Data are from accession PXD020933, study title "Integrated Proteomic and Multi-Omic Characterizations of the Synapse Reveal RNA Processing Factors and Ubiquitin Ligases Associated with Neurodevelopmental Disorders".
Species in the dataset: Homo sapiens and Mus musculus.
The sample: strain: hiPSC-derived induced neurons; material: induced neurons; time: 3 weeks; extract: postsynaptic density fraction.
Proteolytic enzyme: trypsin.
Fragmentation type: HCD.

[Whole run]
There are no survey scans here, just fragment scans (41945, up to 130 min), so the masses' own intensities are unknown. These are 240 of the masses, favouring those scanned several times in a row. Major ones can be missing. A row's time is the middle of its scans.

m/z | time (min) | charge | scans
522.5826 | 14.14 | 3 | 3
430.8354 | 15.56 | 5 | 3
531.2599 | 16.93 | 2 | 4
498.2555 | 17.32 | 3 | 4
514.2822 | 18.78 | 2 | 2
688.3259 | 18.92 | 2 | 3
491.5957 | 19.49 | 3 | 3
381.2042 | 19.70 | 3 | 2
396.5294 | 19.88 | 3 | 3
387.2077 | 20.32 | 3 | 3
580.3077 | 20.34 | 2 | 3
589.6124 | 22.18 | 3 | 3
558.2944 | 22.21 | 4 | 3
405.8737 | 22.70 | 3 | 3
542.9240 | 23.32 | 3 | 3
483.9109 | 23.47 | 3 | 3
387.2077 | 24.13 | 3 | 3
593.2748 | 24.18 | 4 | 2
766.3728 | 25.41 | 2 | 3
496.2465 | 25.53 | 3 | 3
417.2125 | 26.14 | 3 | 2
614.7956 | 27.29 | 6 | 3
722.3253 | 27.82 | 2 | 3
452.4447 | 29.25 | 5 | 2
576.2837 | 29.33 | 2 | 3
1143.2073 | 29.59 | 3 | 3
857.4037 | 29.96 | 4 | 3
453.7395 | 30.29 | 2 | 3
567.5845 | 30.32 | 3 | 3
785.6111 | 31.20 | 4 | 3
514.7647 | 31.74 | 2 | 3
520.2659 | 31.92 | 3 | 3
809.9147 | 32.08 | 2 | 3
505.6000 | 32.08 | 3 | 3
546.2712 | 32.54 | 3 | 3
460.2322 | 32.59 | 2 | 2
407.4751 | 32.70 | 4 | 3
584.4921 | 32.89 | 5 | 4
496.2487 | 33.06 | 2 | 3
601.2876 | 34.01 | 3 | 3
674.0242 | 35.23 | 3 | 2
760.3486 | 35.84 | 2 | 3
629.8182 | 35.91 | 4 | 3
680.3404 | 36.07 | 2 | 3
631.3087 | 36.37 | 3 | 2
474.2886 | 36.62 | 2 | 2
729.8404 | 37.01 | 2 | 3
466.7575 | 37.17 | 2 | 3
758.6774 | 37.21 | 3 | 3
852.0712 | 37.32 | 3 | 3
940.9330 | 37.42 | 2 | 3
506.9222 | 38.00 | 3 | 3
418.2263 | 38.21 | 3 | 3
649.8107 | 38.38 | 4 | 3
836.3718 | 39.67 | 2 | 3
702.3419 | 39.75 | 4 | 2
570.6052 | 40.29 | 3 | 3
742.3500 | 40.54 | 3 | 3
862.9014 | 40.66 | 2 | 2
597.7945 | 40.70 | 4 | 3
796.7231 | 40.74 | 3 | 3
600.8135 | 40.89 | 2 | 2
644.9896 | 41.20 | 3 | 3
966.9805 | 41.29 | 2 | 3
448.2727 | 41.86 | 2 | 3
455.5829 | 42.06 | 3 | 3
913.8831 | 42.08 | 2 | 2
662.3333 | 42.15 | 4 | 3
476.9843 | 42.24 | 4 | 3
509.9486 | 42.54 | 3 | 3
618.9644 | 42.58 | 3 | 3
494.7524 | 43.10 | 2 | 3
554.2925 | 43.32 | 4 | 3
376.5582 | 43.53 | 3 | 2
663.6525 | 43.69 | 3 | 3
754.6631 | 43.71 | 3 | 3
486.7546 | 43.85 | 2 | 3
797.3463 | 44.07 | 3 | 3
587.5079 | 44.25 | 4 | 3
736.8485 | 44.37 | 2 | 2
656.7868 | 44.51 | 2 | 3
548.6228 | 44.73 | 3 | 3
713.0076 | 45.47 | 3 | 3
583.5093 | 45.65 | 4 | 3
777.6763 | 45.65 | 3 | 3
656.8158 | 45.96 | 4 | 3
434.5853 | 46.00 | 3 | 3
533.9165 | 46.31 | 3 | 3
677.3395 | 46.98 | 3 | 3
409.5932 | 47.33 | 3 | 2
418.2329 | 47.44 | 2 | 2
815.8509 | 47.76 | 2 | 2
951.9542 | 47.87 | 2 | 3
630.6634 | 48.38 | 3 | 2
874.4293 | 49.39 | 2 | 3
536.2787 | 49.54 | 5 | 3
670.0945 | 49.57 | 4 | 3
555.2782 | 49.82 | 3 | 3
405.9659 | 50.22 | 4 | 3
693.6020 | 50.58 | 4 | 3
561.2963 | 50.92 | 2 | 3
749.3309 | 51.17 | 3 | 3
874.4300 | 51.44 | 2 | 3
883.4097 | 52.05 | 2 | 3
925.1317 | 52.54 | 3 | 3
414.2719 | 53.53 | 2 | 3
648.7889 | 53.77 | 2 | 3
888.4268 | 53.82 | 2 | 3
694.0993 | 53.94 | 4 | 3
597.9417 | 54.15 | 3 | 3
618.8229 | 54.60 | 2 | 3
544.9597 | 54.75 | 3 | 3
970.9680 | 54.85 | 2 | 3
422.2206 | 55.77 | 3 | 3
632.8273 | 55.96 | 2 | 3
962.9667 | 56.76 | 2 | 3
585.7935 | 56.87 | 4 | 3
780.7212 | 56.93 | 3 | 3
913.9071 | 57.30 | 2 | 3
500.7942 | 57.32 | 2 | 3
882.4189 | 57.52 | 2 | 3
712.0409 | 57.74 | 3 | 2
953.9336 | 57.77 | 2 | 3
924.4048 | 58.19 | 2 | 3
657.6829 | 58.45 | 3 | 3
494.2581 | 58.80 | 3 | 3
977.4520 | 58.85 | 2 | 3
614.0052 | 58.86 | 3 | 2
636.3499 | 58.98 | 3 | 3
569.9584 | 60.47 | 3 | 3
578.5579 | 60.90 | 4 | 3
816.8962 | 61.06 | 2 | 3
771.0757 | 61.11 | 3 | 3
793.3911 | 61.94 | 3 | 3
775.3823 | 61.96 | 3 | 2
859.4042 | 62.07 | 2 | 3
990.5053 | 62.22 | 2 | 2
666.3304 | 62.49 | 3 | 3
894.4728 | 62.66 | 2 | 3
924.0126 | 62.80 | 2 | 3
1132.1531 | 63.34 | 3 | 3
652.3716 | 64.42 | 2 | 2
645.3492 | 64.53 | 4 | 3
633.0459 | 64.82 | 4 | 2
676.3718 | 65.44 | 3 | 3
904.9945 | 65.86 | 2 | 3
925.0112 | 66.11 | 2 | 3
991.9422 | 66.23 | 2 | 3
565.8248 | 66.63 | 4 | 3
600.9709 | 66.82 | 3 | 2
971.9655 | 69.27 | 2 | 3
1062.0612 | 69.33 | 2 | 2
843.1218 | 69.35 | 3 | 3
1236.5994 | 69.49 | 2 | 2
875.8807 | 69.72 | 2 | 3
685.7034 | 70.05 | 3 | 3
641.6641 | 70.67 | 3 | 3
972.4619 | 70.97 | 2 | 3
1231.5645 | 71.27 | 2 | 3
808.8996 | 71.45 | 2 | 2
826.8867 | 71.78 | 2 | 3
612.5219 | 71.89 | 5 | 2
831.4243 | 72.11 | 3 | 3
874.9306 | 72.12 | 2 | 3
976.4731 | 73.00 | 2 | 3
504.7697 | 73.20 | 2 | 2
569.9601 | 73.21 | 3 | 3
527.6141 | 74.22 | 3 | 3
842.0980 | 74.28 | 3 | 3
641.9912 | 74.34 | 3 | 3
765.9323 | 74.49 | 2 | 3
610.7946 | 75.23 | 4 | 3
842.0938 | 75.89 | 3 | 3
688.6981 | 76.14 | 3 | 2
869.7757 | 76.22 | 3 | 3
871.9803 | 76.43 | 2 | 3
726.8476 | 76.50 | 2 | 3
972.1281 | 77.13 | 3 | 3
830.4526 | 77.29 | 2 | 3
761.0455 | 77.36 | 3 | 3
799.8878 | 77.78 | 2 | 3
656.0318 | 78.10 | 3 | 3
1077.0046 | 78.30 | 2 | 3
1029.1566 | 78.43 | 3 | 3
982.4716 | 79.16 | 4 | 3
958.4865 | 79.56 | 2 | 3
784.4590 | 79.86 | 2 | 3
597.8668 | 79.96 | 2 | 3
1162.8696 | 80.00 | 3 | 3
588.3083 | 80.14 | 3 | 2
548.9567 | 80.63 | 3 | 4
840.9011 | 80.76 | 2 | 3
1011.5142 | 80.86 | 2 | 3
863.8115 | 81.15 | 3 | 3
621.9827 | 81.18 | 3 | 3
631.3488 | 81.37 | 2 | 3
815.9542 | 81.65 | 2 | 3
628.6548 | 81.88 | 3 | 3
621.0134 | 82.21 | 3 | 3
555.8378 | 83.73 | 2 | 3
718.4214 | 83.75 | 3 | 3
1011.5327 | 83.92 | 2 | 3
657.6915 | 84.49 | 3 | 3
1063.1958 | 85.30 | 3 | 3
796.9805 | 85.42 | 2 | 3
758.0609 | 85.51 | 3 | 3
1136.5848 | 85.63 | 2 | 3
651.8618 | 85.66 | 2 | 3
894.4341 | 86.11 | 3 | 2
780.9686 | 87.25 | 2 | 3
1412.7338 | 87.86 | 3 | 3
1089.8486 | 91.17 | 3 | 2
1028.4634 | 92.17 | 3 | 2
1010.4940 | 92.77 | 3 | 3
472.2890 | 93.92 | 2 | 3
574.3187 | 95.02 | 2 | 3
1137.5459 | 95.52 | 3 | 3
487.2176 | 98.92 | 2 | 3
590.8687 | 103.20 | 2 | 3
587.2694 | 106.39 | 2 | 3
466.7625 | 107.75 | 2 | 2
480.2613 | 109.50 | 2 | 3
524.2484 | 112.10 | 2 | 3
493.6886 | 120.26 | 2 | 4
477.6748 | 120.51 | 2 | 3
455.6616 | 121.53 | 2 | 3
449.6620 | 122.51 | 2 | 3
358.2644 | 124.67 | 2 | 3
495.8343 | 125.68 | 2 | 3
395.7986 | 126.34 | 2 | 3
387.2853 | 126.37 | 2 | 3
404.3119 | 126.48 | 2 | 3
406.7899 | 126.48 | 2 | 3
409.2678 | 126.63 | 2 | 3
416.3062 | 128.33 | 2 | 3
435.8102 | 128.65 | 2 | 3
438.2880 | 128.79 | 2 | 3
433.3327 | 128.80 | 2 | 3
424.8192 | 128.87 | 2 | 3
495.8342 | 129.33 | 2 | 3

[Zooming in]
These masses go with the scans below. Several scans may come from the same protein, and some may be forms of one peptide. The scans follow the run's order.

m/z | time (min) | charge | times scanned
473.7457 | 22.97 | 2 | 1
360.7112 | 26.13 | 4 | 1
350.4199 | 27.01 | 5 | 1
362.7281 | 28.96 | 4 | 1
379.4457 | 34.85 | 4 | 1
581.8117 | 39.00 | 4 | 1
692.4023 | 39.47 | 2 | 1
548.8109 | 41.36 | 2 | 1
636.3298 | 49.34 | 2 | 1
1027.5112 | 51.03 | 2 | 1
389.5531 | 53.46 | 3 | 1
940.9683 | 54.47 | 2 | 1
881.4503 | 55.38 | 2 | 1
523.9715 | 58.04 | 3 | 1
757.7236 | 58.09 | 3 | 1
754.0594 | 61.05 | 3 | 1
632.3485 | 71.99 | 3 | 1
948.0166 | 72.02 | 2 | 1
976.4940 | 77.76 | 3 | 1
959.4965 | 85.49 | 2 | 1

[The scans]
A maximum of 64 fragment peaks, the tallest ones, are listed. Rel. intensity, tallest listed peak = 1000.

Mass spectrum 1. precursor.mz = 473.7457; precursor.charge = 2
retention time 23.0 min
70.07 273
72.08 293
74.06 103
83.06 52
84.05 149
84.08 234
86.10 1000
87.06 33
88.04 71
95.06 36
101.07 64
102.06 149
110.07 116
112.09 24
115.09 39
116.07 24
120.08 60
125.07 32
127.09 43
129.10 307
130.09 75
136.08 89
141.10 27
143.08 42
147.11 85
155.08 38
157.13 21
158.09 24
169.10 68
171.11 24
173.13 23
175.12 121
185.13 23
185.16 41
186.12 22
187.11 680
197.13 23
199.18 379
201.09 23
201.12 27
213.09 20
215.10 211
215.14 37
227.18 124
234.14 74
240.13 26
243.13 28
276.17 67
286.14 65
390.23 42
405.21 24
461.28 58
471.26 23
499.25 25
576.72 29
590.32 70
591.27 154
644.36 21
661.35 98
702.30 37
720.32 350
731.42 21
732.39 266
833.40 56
Plausible peptides:
1) DVAAEAGVSK	0.99
Peak annotations: 72.08 imm V, 84.05 imm E-H2O, 84.08 imm K-NH3, 88.04 a1, 102.06 imm E, 129.10 y1-H2O, 130.09 y1-NH3, 147.11 y1, 187.11 a2, 215.10 b2, 234.14 y2, 286.14 b3, 390.23 y4, 461.28 y5, 590.32 y6, 661.35 y7, 732.39 y8

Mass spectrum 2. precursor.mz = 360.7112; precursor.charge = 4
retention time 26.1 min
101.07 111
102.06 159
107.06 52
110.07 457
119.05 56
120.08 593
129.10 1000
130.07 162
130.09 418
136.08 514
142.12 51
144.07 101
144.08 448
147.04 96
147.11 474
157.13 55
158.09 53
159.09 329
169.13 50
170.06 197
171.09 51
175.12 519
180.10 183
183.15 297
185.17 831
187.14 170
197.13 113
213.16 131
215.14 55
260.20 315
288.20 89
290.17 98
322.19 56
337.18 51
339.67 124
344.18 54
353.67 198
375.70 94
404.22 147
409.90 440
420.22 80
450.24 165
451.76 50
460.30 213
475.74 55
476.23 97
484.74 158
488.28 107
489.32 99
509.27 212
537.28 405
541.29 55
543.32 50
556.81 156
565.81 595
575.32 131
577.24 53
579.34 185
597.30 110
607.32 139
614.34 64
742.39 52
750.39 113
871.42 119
Plausible peptides:
1) VIPLDRDNKELK	0.99
Peak annotations: 102.06 imm E, 129.10 y1-H2O, 130.09 y1-NH3, 147.11 y1, 185.17 a2, 213.16 b2, 260.20 y2, 409.90 y10^3, 451.76 y7^2, 509.27 y8^2, 556.81 y9-H2O^2, 565.81 y9^2, 597.30 PLDRD internal, 614.34 y10^2

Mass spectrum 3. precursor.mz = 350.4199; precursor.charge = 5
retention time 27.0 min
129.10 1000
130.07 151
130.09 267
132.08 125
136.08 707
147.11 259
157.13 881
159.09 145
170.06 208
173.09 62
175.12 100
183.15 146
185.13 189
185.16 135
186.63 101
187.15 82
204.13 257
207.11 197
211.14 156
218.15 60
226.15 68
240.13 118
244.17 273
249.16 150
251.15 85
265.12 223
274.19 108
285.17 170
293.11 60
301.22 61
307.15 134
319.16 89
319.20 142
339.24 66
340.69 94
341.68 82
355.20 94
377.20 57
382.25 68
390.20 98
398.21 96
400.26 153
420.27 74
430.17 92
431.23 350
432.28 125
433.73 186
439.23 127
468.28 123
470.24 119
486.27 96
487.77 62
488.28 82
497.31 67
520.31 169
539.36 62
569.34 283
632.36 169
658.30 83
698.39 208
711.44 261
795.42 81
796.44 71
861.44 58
Plausible peptides:
1) ATKVPLVAEKPLKEPK	0.99
Peak annotations: 129.10 y1-H2O, 130.09 y1-NH3, 147.11 y1, 173.09 b2, 226.15 y2-H2O, 244.17 y2, 249.16 b5^2, 355.20 y3-H2O, 382.25 b4-H2O, 400.26 b4, 420.27 y7^2, 497.31 b5, 520.31 y9^2, 711.44 y6

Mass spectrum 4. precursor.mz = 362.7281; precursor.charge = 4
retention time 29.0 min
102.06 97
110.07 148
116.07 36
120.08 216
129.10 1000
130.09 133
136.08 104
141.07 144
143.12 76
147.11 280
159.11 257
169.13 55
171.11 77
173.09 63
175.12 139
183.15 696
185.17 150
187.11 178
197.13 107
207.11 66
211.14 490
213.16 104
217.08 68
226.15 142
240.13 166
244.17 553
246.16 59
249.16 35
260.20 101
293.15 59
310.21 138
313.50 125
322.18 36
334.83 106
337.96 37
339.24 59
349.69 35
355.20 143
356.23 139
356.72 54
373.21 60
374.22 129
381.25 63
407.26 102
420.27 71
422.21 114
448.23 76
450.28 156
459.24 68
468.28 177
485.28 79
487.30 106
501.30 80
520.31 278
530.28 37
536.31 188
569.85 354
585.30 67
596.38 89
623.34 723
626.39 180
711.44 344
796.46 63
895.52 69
Relative to scan 3, the neutral mass is about 300.18 Da lighter. The peaks in common include scan 3's y1, y2, y6, y7^2 and y9^2. Moved by the same mass: that scan's b5 to 197.13 (b2 here).
Plausible peptides:
1) VPLVAEKPLKEPK	0.99
Peak annotations: 102.06 imm E, 129.10 y1-H2O, 130.09 y1-NH3, 147.11 y1, 169.13 a2, 187.11 y3^2, 197.13 b2, 226.15 y2-H2O, 244.17 y2, 310.21 b3, 337.96 y12^4, 339.24 KPL internal, 355.20 y3-H2O, 356.23 y6^2, 373.21 y3, 381.25 PLVA internal, 420.27 y7^2, 450.28 y12^3, 468.28 EKPL internal, 501.30 y4, 520.31 y9^2, 569.85 y10^2, 596.38 y5-H2O, 626.39 y11^2, 711.44 y6

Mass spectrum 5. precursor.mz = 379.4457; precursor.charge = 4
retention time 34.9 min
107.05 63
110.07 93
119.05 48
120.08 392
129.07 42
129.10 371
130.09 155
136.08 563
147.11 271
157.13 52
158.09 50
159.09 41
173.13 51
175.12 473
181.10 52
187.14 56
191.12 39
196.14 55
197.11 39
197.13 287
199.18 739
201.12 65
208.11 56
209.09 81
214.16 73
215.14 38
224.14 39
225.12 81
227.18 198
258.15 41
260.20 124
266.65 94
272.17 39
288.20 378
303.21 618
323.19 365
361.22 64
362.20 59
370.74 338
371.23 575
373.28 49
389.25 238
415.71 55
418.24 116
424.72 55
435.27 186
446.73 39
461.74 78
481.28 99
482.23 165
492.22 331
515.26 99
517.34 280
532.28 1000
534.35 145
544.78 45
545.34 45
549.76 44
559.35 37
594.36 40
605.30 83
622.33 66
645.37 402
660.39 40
Plausible peptides:
1) GRYDIKDDYTLR	0.99
Peak annotations: 136.08 imm Y, 158.09 y1-NH3, 175.12 y1, 197.11 b2-NH3, 288.20 y2, 389.25 y3, 415.71 b7-H2O^2, 424.72 b7^2, 446.73 y7-H2O^2, 482.23 b8^2, 492.22 b4, 605.30 b5

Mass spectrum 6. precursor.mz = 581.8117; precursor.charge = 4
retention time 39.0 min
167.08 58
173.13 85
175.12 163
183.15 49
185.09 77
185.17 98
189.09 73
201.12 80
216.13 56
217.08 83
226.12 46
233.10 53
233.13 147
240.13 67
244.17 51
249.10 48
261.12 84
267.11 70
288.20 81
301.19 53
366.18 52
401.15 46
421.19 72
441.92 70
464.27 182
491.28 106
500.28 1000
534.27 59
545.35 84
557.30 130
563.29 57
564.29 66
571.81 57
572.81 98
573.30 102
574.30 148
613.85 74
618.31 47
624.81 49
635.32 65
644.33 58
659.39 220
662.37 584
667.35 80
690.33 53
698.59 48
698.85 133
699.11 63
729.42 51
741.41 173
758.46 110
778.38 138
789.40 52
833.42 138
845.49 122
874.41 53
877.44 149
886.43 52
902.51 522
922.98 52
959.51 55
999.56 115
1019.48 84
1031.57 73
Plausible peptides:
1) IVEHPSDVIVSKGEPTTLNC(+57.02)K at M+1	0.90
Peak annotations: 185.17 a2, 240.13 b4^2, 421.19 y3, 534.27 y4, 635.32 y5, 667.35 y12^2, 778.38 b7, 833.42 y7, 877.44 b8, 922.98 y17^2, 1019.48 y9

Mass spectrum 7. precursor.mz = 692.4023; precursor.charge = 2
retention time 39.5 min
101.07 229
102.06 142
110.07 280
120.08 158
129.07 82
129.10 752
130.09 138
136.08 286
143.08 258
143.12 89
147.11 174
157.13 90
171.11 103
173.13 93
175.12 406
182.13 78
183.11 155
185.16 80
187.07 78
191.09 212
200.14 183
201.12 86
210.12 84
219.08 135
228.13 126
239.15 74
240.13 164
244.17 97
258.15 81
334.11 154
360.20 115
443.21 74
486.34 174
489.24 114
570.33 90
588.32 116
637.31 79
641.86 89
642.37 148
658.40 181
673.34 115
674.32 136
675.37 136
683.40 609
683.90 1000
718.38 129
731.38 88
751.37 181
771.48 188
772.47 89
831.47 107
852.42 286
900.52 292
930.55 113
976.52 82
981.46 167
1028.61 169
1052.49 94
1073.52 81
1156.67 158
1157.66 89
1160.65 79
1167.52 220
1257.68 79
Plausible peptides:
1) QVQKELGDVLVR	0.99
Peak annotations: 101.07 a1, 102.06 imm E, 175.12 y1, 200.14 a2, 210.12 b2-H2O, 228.13 b2, 486.34 y4, 570.33 y10-NH3^2, 658.40 y6, 683.40 precursor-H2O^2, 683.90 precursor-NH3^2, 771.48 y7, 900.52 y8, 1028.61 y9, 1156.67 y10

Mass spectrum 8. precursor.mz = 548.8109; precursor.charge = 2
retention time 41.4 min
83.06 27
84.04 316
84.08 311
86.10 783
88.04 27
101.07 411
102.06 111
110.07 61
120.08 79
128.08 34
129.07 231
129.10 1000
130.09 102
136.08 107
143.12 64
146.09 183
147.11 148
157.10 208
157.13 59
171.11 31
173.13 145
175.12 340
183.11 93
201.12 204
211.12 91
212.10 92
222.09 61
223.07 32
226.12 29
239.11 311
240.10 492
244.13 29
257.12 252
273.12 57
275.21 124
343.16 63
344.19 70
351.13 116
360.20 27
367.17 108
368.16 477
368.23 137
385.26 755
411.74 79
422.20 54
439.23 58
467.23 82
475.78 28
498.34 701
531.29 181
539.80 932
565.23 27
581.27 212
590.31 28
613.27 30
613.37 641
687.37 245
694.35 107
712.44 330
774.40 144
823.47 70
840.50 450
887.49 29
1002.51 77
Plausible peptides:
1) QQQVDIPLR	0.99
Peak annotations: 84.04 imm Q-NH3, 86.10 imm L/I, 88.04 imm D, 101.07 a1, 175.12 y1, 239.11 b2-H2O, 240.10 b2-NH3, 257.12 b2, 343.16 QVD internal, 367.17 b3-H2O, 368.16 b3-NH3, 368.23 y3-NH3, 385.26 y3, 411.74 y7-H2O^2, 467.23 b4-NH3, 475.78 y8-H2O^2, 498.34 y4, 539.80 precursor-H2O^2, 581.27 b5-H2O, 613.37 y5, 694.35 b6-H2O, 712.44 y6, 823.47 y7-NH3, 840.50 y7

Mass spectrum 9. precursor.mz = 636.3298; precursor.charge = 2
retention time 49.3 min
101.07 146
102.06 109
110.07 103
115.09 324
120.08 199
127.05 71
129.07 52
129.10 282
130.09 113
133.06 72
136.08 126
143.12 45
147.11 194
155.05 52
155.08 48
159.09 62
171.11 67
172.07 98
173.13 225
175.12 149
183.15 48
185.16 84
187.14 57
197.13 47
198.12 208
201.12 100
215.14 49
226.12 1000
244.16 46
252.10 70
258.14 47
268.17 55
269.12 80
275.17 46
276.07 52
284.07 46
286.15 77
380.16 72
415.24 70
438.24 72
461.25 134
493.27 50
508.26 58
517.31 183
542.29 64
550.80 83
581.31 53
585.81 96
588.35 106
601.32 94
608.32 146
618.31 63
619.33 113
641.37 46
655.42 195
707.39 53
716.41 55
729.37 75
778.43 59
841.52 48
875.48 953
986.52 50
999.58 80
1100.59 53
Plausible peptides:
1) GNPQPAVFWQK	0.99
Peak annotations: 101.07 imm Q, 120.08 imm F, 129.10 y1-H2O, 130.09 y1-NH3, 147.11 y1, 155.05 b2-NH3, 159.09 imm W, 172.07 b2, 252.10 b3-NH3, 258.14 y2-NH3, 268.17 PAV internal, 269.12 b3, 275.17 y2, 380.16 b4-NH3, 415.24 PAVF internal, 438.24 y7^2, 461.25 y3, 493.27 PQPAV internal, 542.29 y9-NH3^2, 550.80 y9^2, 601.32 PAVFW internal, 608.32 y4, 707.39 y5, 729.37 PAVFWQ internal, 778.43 y6, 875.48 y7, 986.52 y8-NH3, 1100.59 y9

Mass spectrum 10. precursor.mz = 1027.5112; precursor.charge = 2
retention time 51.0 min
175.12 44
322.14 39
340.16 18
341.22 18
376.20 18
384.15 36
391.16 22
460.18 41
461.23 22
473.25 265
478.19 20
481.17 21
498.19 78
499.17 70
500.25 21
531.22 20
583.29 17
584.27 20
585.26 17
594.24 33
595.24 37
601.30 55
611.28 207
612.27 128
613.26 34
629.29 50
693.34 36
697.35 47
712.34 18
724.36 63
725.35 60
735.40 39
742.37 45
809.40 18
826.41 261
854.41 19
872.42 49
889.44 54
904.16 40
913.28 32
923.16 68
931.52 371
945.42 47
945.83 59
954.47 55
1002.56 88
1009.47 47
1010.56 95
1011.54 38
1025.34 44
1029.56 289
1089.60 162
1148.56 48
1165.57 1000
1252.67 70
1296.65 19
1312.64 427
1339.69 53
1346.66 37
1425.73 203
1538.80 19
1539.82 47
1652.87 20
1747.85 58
Plausible peptides:
1) EGSQNLLFPNQPQQPNSR	0.99
Peak annotations: 175.12 y1, 340.16 PNQ internal, 341.22 NLL internal, 376.20 y3, 384.15 b4-H2O, 473.25 y4, 498.19 b5-H2O, 499.17 b5-NH3, 583.29 y10^2, 584.27 y5-NH3, 601.30 y5, 611.28 b6-H2O, 612.27 b6-NH3, 629.29 b6, 712.34 y6-NH3, 724.36 b7-H2O, 725.35 b7-NH3, 742.37 b7, 809.40 y7-NH3, 826.41 y7, 872.42 b8-NH3, 889.44 b8, 954.47 y8, 1148.56 y10-NH3, 1165.57 y10, 1312.64 y11, 1425.73 y12, 1538.80 y13, 1652.87 y14

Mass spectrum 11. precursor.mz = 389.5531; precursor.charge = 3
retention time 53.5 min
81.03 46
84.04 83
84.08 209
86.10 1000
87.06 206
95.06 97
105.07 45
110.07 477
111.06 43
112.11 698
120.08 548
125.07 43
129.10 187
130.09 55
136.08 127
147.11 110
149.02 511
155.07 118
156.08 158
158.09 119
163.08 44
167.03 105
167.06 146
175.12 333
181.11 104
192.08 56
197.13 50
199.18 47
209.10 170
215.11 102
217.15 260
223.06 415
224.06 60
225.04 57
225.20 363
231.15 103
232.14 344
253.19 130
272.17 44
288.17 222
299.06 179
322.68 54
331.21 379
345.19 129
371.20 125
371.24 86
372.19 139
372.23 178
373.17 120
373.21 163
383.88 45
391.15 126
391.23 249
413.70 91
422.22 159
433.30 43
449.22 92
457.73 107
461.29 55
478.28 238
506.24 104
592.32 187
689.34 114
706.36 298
Plausible peptides:
1) (+26.02)-ILAHNNFVGR	0.85
2) another sequence or form	0.15
Peak annotations: 86.10 imm L/I, 87.06 imm N, 110.07 imm H, 112.11 a1, 120.08 imm F, 158.09 y1-NH3, 175.12 y1, 181.11 AH-CO internal, 209.10 AH internal, 215.11 y2-NH3, 225.20 a2, 231.15 b4^2, 232.14 y2, 253.19 b2, 288.17 b5^2, 331.21 y3, 345.19 b6^2, 383.88 precursor-NH3^3, 413.70 y7-NH3^2, 422.22 y7^2, 449.22 y8-NH3^2, 457.73 y8^2, 461.29 b4, 478.28 y4, 592.32 y5, 689.34 y6-NH3, 706.36 y6

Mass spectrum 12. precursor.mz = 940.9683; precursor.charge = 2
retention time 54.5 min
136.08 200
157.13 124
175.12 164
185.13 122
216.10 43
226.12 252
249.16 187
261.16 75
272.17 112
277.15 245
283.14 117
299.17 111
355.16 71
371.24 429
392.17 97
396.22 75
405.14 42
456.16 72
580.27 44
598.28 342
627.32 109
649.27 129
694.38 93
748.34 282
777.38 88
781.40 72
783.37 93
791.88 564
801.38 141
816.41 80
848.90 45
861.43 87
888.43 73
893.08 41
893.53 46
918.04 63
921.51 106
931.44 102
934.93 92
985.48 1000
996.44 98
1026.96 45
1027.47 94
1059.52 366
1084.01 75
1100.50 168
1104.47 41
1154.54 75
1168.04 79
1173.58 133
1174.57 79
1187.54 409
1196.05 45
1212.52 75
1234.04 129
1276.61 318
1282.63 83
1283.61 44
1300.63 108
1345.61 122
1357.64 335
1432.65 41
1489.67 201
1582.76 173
Plausible peptides:
1) AINPQGLSDPSPMSDPVR	0.99
Peak annotations: 157.13 a2, 175.12 y1, 185.13 b2, 226.12 PQ internal, 283.14 PQG internal, 299.17 b3, 371.24 y3, 396.22 b4, 598.28 PQGLSD internal, 694.38 b7, 783.37 y15-NH3^2, 791.88 y15^2, 848.90 y16^2, 888.43 y8, 985.48 y9, 1100.50 y10, 1187.54 y11, 1300.63 y12, 1357.64 y13, 1582.76 y15

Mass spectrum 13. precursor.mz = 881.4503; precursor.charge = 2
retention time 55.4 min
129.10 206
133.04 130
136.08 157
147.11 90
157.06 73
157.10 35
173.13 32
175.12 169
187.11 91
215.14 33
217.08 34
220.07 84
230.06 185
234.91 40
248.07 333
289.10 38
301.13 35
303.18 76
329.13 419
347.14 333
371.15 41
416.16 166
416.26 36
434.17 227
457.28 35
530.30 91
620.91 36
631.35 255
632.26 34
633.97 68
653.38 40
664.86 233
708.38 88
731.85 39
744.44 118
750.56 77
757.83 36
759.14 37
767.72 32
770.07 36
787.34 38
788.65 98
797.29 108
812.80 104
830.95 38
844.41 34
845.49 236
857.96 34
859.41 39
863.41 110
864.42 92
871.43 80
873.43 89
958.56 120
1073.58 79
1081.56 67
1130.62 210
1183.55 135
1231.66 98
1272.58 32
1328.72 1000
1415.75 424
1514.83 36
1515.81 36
Plausible peptides:
1) C(+57.02)SVSPTGDLTITNIQR	0.90
Peak annotations: 133.04 a1, 175.12 y1, 187.11 SV internal, 215.14 LT internal, 220.07 a2, 230.06 b2-H2O, 248.07 b2, 303.18 y2, 329.13 b3-H2O, 347.14 b3, 371.15 PTGD internal, 416.16 b4-H2O, 416.26 y3, 434.17 b4, 530.30 y4, 631.35 y5, 632.26 b6, 664.86 y12^2, 708.38 y13^2, 744.44 y6, 958.56 y8, 1130.62 y10, 1231.66 y11, 1328.72 y12, 1415.75 y13, 1514.83 y14

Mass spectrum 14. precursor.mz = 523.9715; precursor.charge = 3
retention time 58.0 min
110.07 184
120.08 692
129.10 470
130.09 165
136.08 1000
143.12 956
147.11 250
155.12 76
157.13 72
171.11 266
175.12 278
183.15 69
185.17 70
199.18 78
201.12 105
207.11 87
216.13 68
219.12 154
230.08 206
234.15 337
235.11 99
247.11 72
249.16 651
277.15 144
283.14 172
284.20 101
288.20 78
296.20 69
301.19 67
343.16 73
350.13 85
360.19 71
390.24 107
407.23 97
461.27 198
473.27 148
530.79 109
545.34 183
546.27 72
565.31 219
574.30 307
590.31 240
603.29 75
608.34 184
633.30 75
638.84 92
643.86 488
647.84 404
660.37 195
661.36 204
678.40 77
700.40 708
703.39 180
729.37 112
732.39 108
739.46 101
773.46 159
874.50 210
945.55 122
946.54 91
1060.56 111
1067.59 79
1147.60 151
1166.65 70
Relative to scan 1, the neutral mass is about 623.42 Da heavier. Recurring here: scan 1's y1, y2, y4, y5, y6, y7 and y8.
Plausible peptides:
1) GILALRDVAAEAGVSK	0.99
Peak annotations: 129.10 y1-H2O, 130.09 y1-NH3, 143.12 a2, 147.11 y1, 171.11 b2, 216.13 y2-H2O, 234.15 y2, 284.20 b3, 343.16 AAEA internal, 390.24 y4, 407.23 y9-H2O^2, 461.27 y5, 590.31 y6, 608.34 y12^2, 643.86 y13^2, 660.37 b14-NH3^2, 661.36 y7, 700.40 y14^2, 703.39 b15-H2O^2, 732.39 y8, 739.46 b7

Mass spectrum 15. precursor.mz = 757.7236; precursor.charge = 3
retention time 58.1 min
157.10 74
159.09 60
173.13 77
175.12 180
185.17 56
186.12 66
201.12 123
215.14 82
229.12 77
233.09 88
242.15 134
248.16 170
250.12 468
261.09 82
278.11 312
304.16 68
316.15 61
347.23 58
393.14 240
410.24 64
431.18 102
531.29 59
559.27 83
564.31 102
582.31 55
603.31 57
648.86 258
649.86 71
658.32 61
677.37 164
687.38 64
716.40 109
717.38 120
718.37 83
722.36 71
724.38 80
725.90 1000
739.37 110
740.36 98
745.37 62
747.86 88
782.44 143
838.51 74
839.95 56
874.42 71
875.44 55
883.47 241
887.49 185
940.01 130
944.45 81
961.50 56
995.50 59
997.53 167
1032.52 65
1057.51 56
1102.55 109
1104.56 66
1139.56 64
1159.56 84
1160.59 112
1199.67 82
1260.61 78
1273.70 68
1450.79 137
Plausible peptides:
1) NYDLSDLPGPPSKPQVTDVTK	0.99
Peak annotations: 173.13 LS-CO internal, 201.12 LS internal, 229.12 DL internal, 248.16 y2, 250.12 a2, 261.09 b2-NH3, 278.11 b2, 316.15 DLS internal, 347.23 y3, 393.14 b3, 410.24 PPSK internal, 431.18 DLSD internal, 564.31 PGPPSK internal, 648.86 y12^2, 677.37 y13^2, 717.38 y14-NH3^2, 725.90 y14^2, 782.44 y15^2, 839.95 y16^2, 883.47 y17^2, 887.49 y8, 940.01 y18^2, 997.53 y19^2, 1199.67 y11, 1450.79 y14

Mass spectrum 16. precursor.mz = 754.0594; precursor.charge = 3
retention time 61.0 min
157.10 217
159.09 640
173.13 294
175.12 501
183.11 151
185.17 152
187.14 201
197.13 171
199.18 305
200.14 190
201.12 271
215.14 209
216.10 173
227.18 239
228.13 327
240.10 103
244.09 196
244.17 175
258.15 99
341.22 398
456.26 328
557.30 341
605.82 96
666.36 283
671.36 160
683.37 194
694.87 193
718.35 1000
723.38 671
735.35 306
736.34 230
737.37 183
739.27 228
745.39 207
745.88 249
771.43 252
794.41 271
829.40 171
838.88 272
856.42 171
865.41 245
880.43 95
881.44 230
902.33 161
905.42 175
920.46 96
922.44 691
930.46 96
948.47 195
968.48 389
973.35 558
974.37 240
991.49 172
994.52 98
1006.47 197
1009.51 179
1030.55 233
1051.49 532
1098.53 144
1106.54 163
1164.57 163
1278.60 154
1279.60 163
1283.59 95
Plausible peptides:
1) GVASSPAISFGQQSTATLTPSPR	0.90
Peak annotations: 157.10 b2, 175.12 y1, 200.14 a3, 228.13 b3, 456.26 y4, 557.30 y5, 683.37 b8, 737.37 y14-NH3^2, 745.88 y14^2, 771.43 y7, 1030.55 y10

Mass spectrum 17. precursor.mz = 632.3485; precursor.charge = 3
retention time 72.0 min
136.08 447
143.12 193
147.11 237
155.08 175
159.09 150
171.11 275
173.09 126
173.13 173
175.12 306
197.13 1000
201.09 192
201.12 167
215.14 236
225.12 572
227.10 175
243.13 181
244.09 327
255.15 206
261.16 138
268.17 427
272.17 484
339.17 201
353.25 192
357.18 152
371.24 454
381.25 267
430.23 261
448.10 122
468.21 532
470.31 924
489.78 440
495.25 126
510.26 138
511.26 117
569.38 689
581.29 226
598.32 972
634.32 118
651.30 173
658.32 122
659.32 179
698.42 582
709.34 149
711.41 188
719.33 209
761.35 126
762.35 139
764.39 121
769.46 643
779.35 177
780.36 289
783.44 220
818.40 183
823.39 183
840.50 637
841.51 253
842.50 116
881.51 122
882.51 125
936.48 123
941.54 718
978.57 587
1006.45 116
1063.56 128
Plausible peptides:
1) (+42.01)-TVNELQNLTAAEVVVPR	0.70
2) another sequence or form	0.30
Peak annotations: 155.08 TA-H2O internal, 173.09 TA internal, 175.12 y1, 197.13 VP internal, 201.09 AE internal, 215.14 a2, 225.12 b2-H2O, 243.13 b2, 244.09 NE internal, 255.15 y2-NH3, 272.17 y2, 339.17 b3-H2O, 357.18 b3, 371.24 y3, 468.21 b4-H2O, 470.31 y4, 569.38 y5, 581.29 b5-H2O, 698.42 y6, 769.46 y7, 823.39 b7-H2O, 840.50 y8, 936.48 b8-H2O, 941.54 y9

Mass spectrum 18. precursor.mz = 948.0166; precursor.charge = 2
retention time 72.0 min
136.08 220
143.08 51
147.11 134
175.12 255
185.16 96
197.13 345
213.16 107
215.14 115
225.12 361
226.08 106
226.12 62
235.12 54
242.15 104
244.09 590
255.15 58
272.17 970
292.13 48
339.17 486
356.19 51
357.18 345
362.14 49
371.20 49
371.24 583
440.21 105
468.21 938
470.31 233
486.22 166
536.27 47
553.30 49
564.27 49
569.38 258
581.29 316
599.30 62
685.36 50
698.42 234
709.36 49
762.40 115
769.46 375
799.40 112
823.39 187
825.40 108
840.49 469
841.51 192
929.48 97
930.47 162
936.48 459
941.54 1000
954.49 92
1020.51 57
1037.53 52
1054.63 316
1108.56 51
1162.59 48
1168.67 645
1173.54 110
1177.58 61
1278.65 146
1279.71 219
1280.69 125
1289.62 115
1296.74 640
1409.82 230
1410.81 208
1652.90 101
Plausible peptides:
1) (+42.01)-TVNELQNLTAAEVVVPR	0.65
2) another sequence or form	0.35
Peak annotations: 143.08 AA internal, 175.12 y1, 197.13 VP internal, 215.14 a2, 225.12 b2-H2O, 226.08 NE-H2O internal, 242.15 LQ internal, 244.09 NE internal, 255.15 y2-NH3, 272.17 y2, 339.17 b3-H2O, 356.19 LQN internal, 357.18 b3, 371.24 y3, 468.21 b4-H2O, 470.31 y4, 486.22 b4, 569.38 y5, 581.29 b5-H2O, 599.30 b5, 698.42 y6, 709.36 b6-H2O, 769.46 y7, 823.39 b7-H2O, 840.49 y8, 936.48 b8-H2O, 941.54 y9, 954.49 b8, 1037.53 b9-H2O, 1054.63 y10, 1108.56 b10-H2O, 1168.67 y11, 1279.71 y12-NH3, 1296.74 y12, 1409.82 y13, 1652.90 y15

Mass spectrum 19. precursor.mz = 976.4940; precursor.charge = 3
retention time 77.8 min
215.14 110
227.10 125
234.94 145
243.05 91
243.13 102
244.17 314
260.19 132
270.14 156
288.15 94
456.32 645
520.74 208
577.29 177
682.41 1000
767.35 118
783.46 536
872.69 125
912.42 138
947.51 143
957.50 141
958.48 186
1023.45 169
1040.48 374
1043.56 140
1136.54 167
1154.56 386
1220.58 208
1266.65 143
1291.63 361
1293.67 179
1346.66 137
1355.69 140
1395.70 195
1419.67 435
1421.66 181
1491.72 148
Plausible peptides:
1) QHFIQEEQILEIDC(+57.02)TM(+15.99)LTPEPVLK	0.90
Peak annotations: 215.14 LT internal, 227.10 PE internal, 243.13 LE internal, 260.19 y2, 456.32 y4, 520.74 b8^2, 577.29 b9^2, 682.41 y6, 783.46 y7, 912.42 b7, 1023.45 b8-NH3, 1040.48 b8, 1136.54 b9-NH3, 1266.65 b10, 1355.69 y12-CH4SO, 1395.70 b11, 1419.67 y12

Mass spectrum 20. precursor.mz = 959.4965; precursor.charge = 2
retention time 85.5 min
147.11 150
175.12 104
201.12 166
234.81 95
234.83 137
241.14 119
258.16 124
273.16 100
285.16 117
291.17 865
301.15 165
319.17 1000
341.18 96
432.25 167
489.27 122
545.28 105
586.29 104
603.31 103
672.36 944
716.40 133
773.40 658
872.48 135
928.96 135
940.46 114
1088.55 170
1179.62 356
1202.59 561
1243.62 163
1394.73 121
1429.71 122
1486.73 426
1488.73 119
Plausible peptides:
1) (+42.01)-LYIGNLNESVTPADLEK	0.80
2) another sequence or form	0.20
Peak annotations: 147.11 y1, 201.12 VT internal, 285.16 IGN internal, 291.17 a2, 301.15 b2-H2O, 319.17 b2, 432.25 b3, 489.27 b4, 586.29 b5-NH3, 603.31 b5, 672.36 y6, 716.40 b6, 773.40 y7, 872.48 y8, 1088.55 y10, 1202.59 y11, 1429.71 y13, 1486.73 y14

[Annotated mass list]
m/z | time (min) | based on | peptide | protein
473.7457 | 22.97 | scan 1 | DVAAEAGVSK | CRTAC1
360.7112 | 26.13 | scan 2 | VIPLDRDNKELK | DDB1
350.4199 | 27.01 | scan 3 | ATKVPLVAEKPLKEPK | GARS1
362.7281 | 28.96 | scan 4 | VPLVAEKPLKEPK | GARS1
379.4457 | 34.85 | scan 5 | GRYDIKDDYTLR | ROBO2
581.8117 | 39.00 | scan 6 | IVEHPSDVIVSKGEPTTLNC(+57.02)K at M+1 | ROBO2
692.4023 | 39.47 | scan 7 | QVQKELGDVLVR | ROBO2
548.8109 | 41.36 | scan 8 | QQQVDIPLR | IGF2BP1
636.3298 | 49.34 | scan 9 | GNPQPAVFWQK | ROBO2
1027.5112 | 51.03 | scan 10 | EGSQNLLFPNQPQQPNSR | ROBO2
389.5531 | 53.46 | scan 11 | (+26.02)-ILAHNNFVGR | IGF2BP1 (or a close relative)
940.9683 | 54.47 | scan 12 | AINPQGLSDPSPMSDPVR | ROBO2
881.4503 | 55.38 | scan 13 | C(+57.02)SVSPTGDLTITNIQR | ROBO2
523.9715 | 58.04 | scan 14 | GILALRDVAAEAGVSK | CRTAC1
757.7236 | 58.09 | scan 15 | NYDLSDLPGPPSKPQVTDVTK | ROBO2
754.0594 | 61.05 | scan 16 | GVASSPAISFGQQSTATLTPSPR | ROBO2
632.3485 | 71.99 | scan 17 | (+42.01)-TVNELQNLTAAEVVVPR (uncertain) | IGF2BP1, if the peptide is right
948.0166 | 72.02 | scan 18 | (+42.01)-TVNELQNLTAAEVVVPR (uncertain) | IGF2BP1, if the peptide is right
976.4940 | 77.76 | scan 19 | QHFIQEEQILEIDC(+57.02)TM(+15.99)LTPEPVLK | GARS1
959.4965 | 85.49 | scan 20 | (+42.01)-LYIGNLNESVTPADLEK (uncertain) | IGF2BP1, if the peptide is right

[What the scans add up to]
- Scans 1 and 14: 2 peptides of Cartilage acidic protein 1 (CRTAC1, Q9NQ79). These scans cover residues 221-236 of its 661 residues.
- Scans 3, 4 and 19: 3 peptides of Glycine--tRNA ligase (GARS1, P41250). These scans cover residues 167-190 and 475-490 of its 739 residues.
- Scans 5, 6, 7, 9, 10, 12, 13, 15 and 16: 9 peptides of Roundabout homolog 2 (ROBO2, Q9HCK4). These scans cover residues 33-53, 268-279, 339-383, 515-535, 597-614, 629-640 and 1136-1158 of its 1378 residues.
- Scans 8 and 11: 2 peptides of Insulin-like growth factor 2 mRNA-binding protein 1 (IGF2BP1, Q9NZI8). These scans cover residues 191-199 and 281-290 of its 577 residues. 1 of the peptides could also come from a close relative. Scans 17, 18 and 20 may belong here too.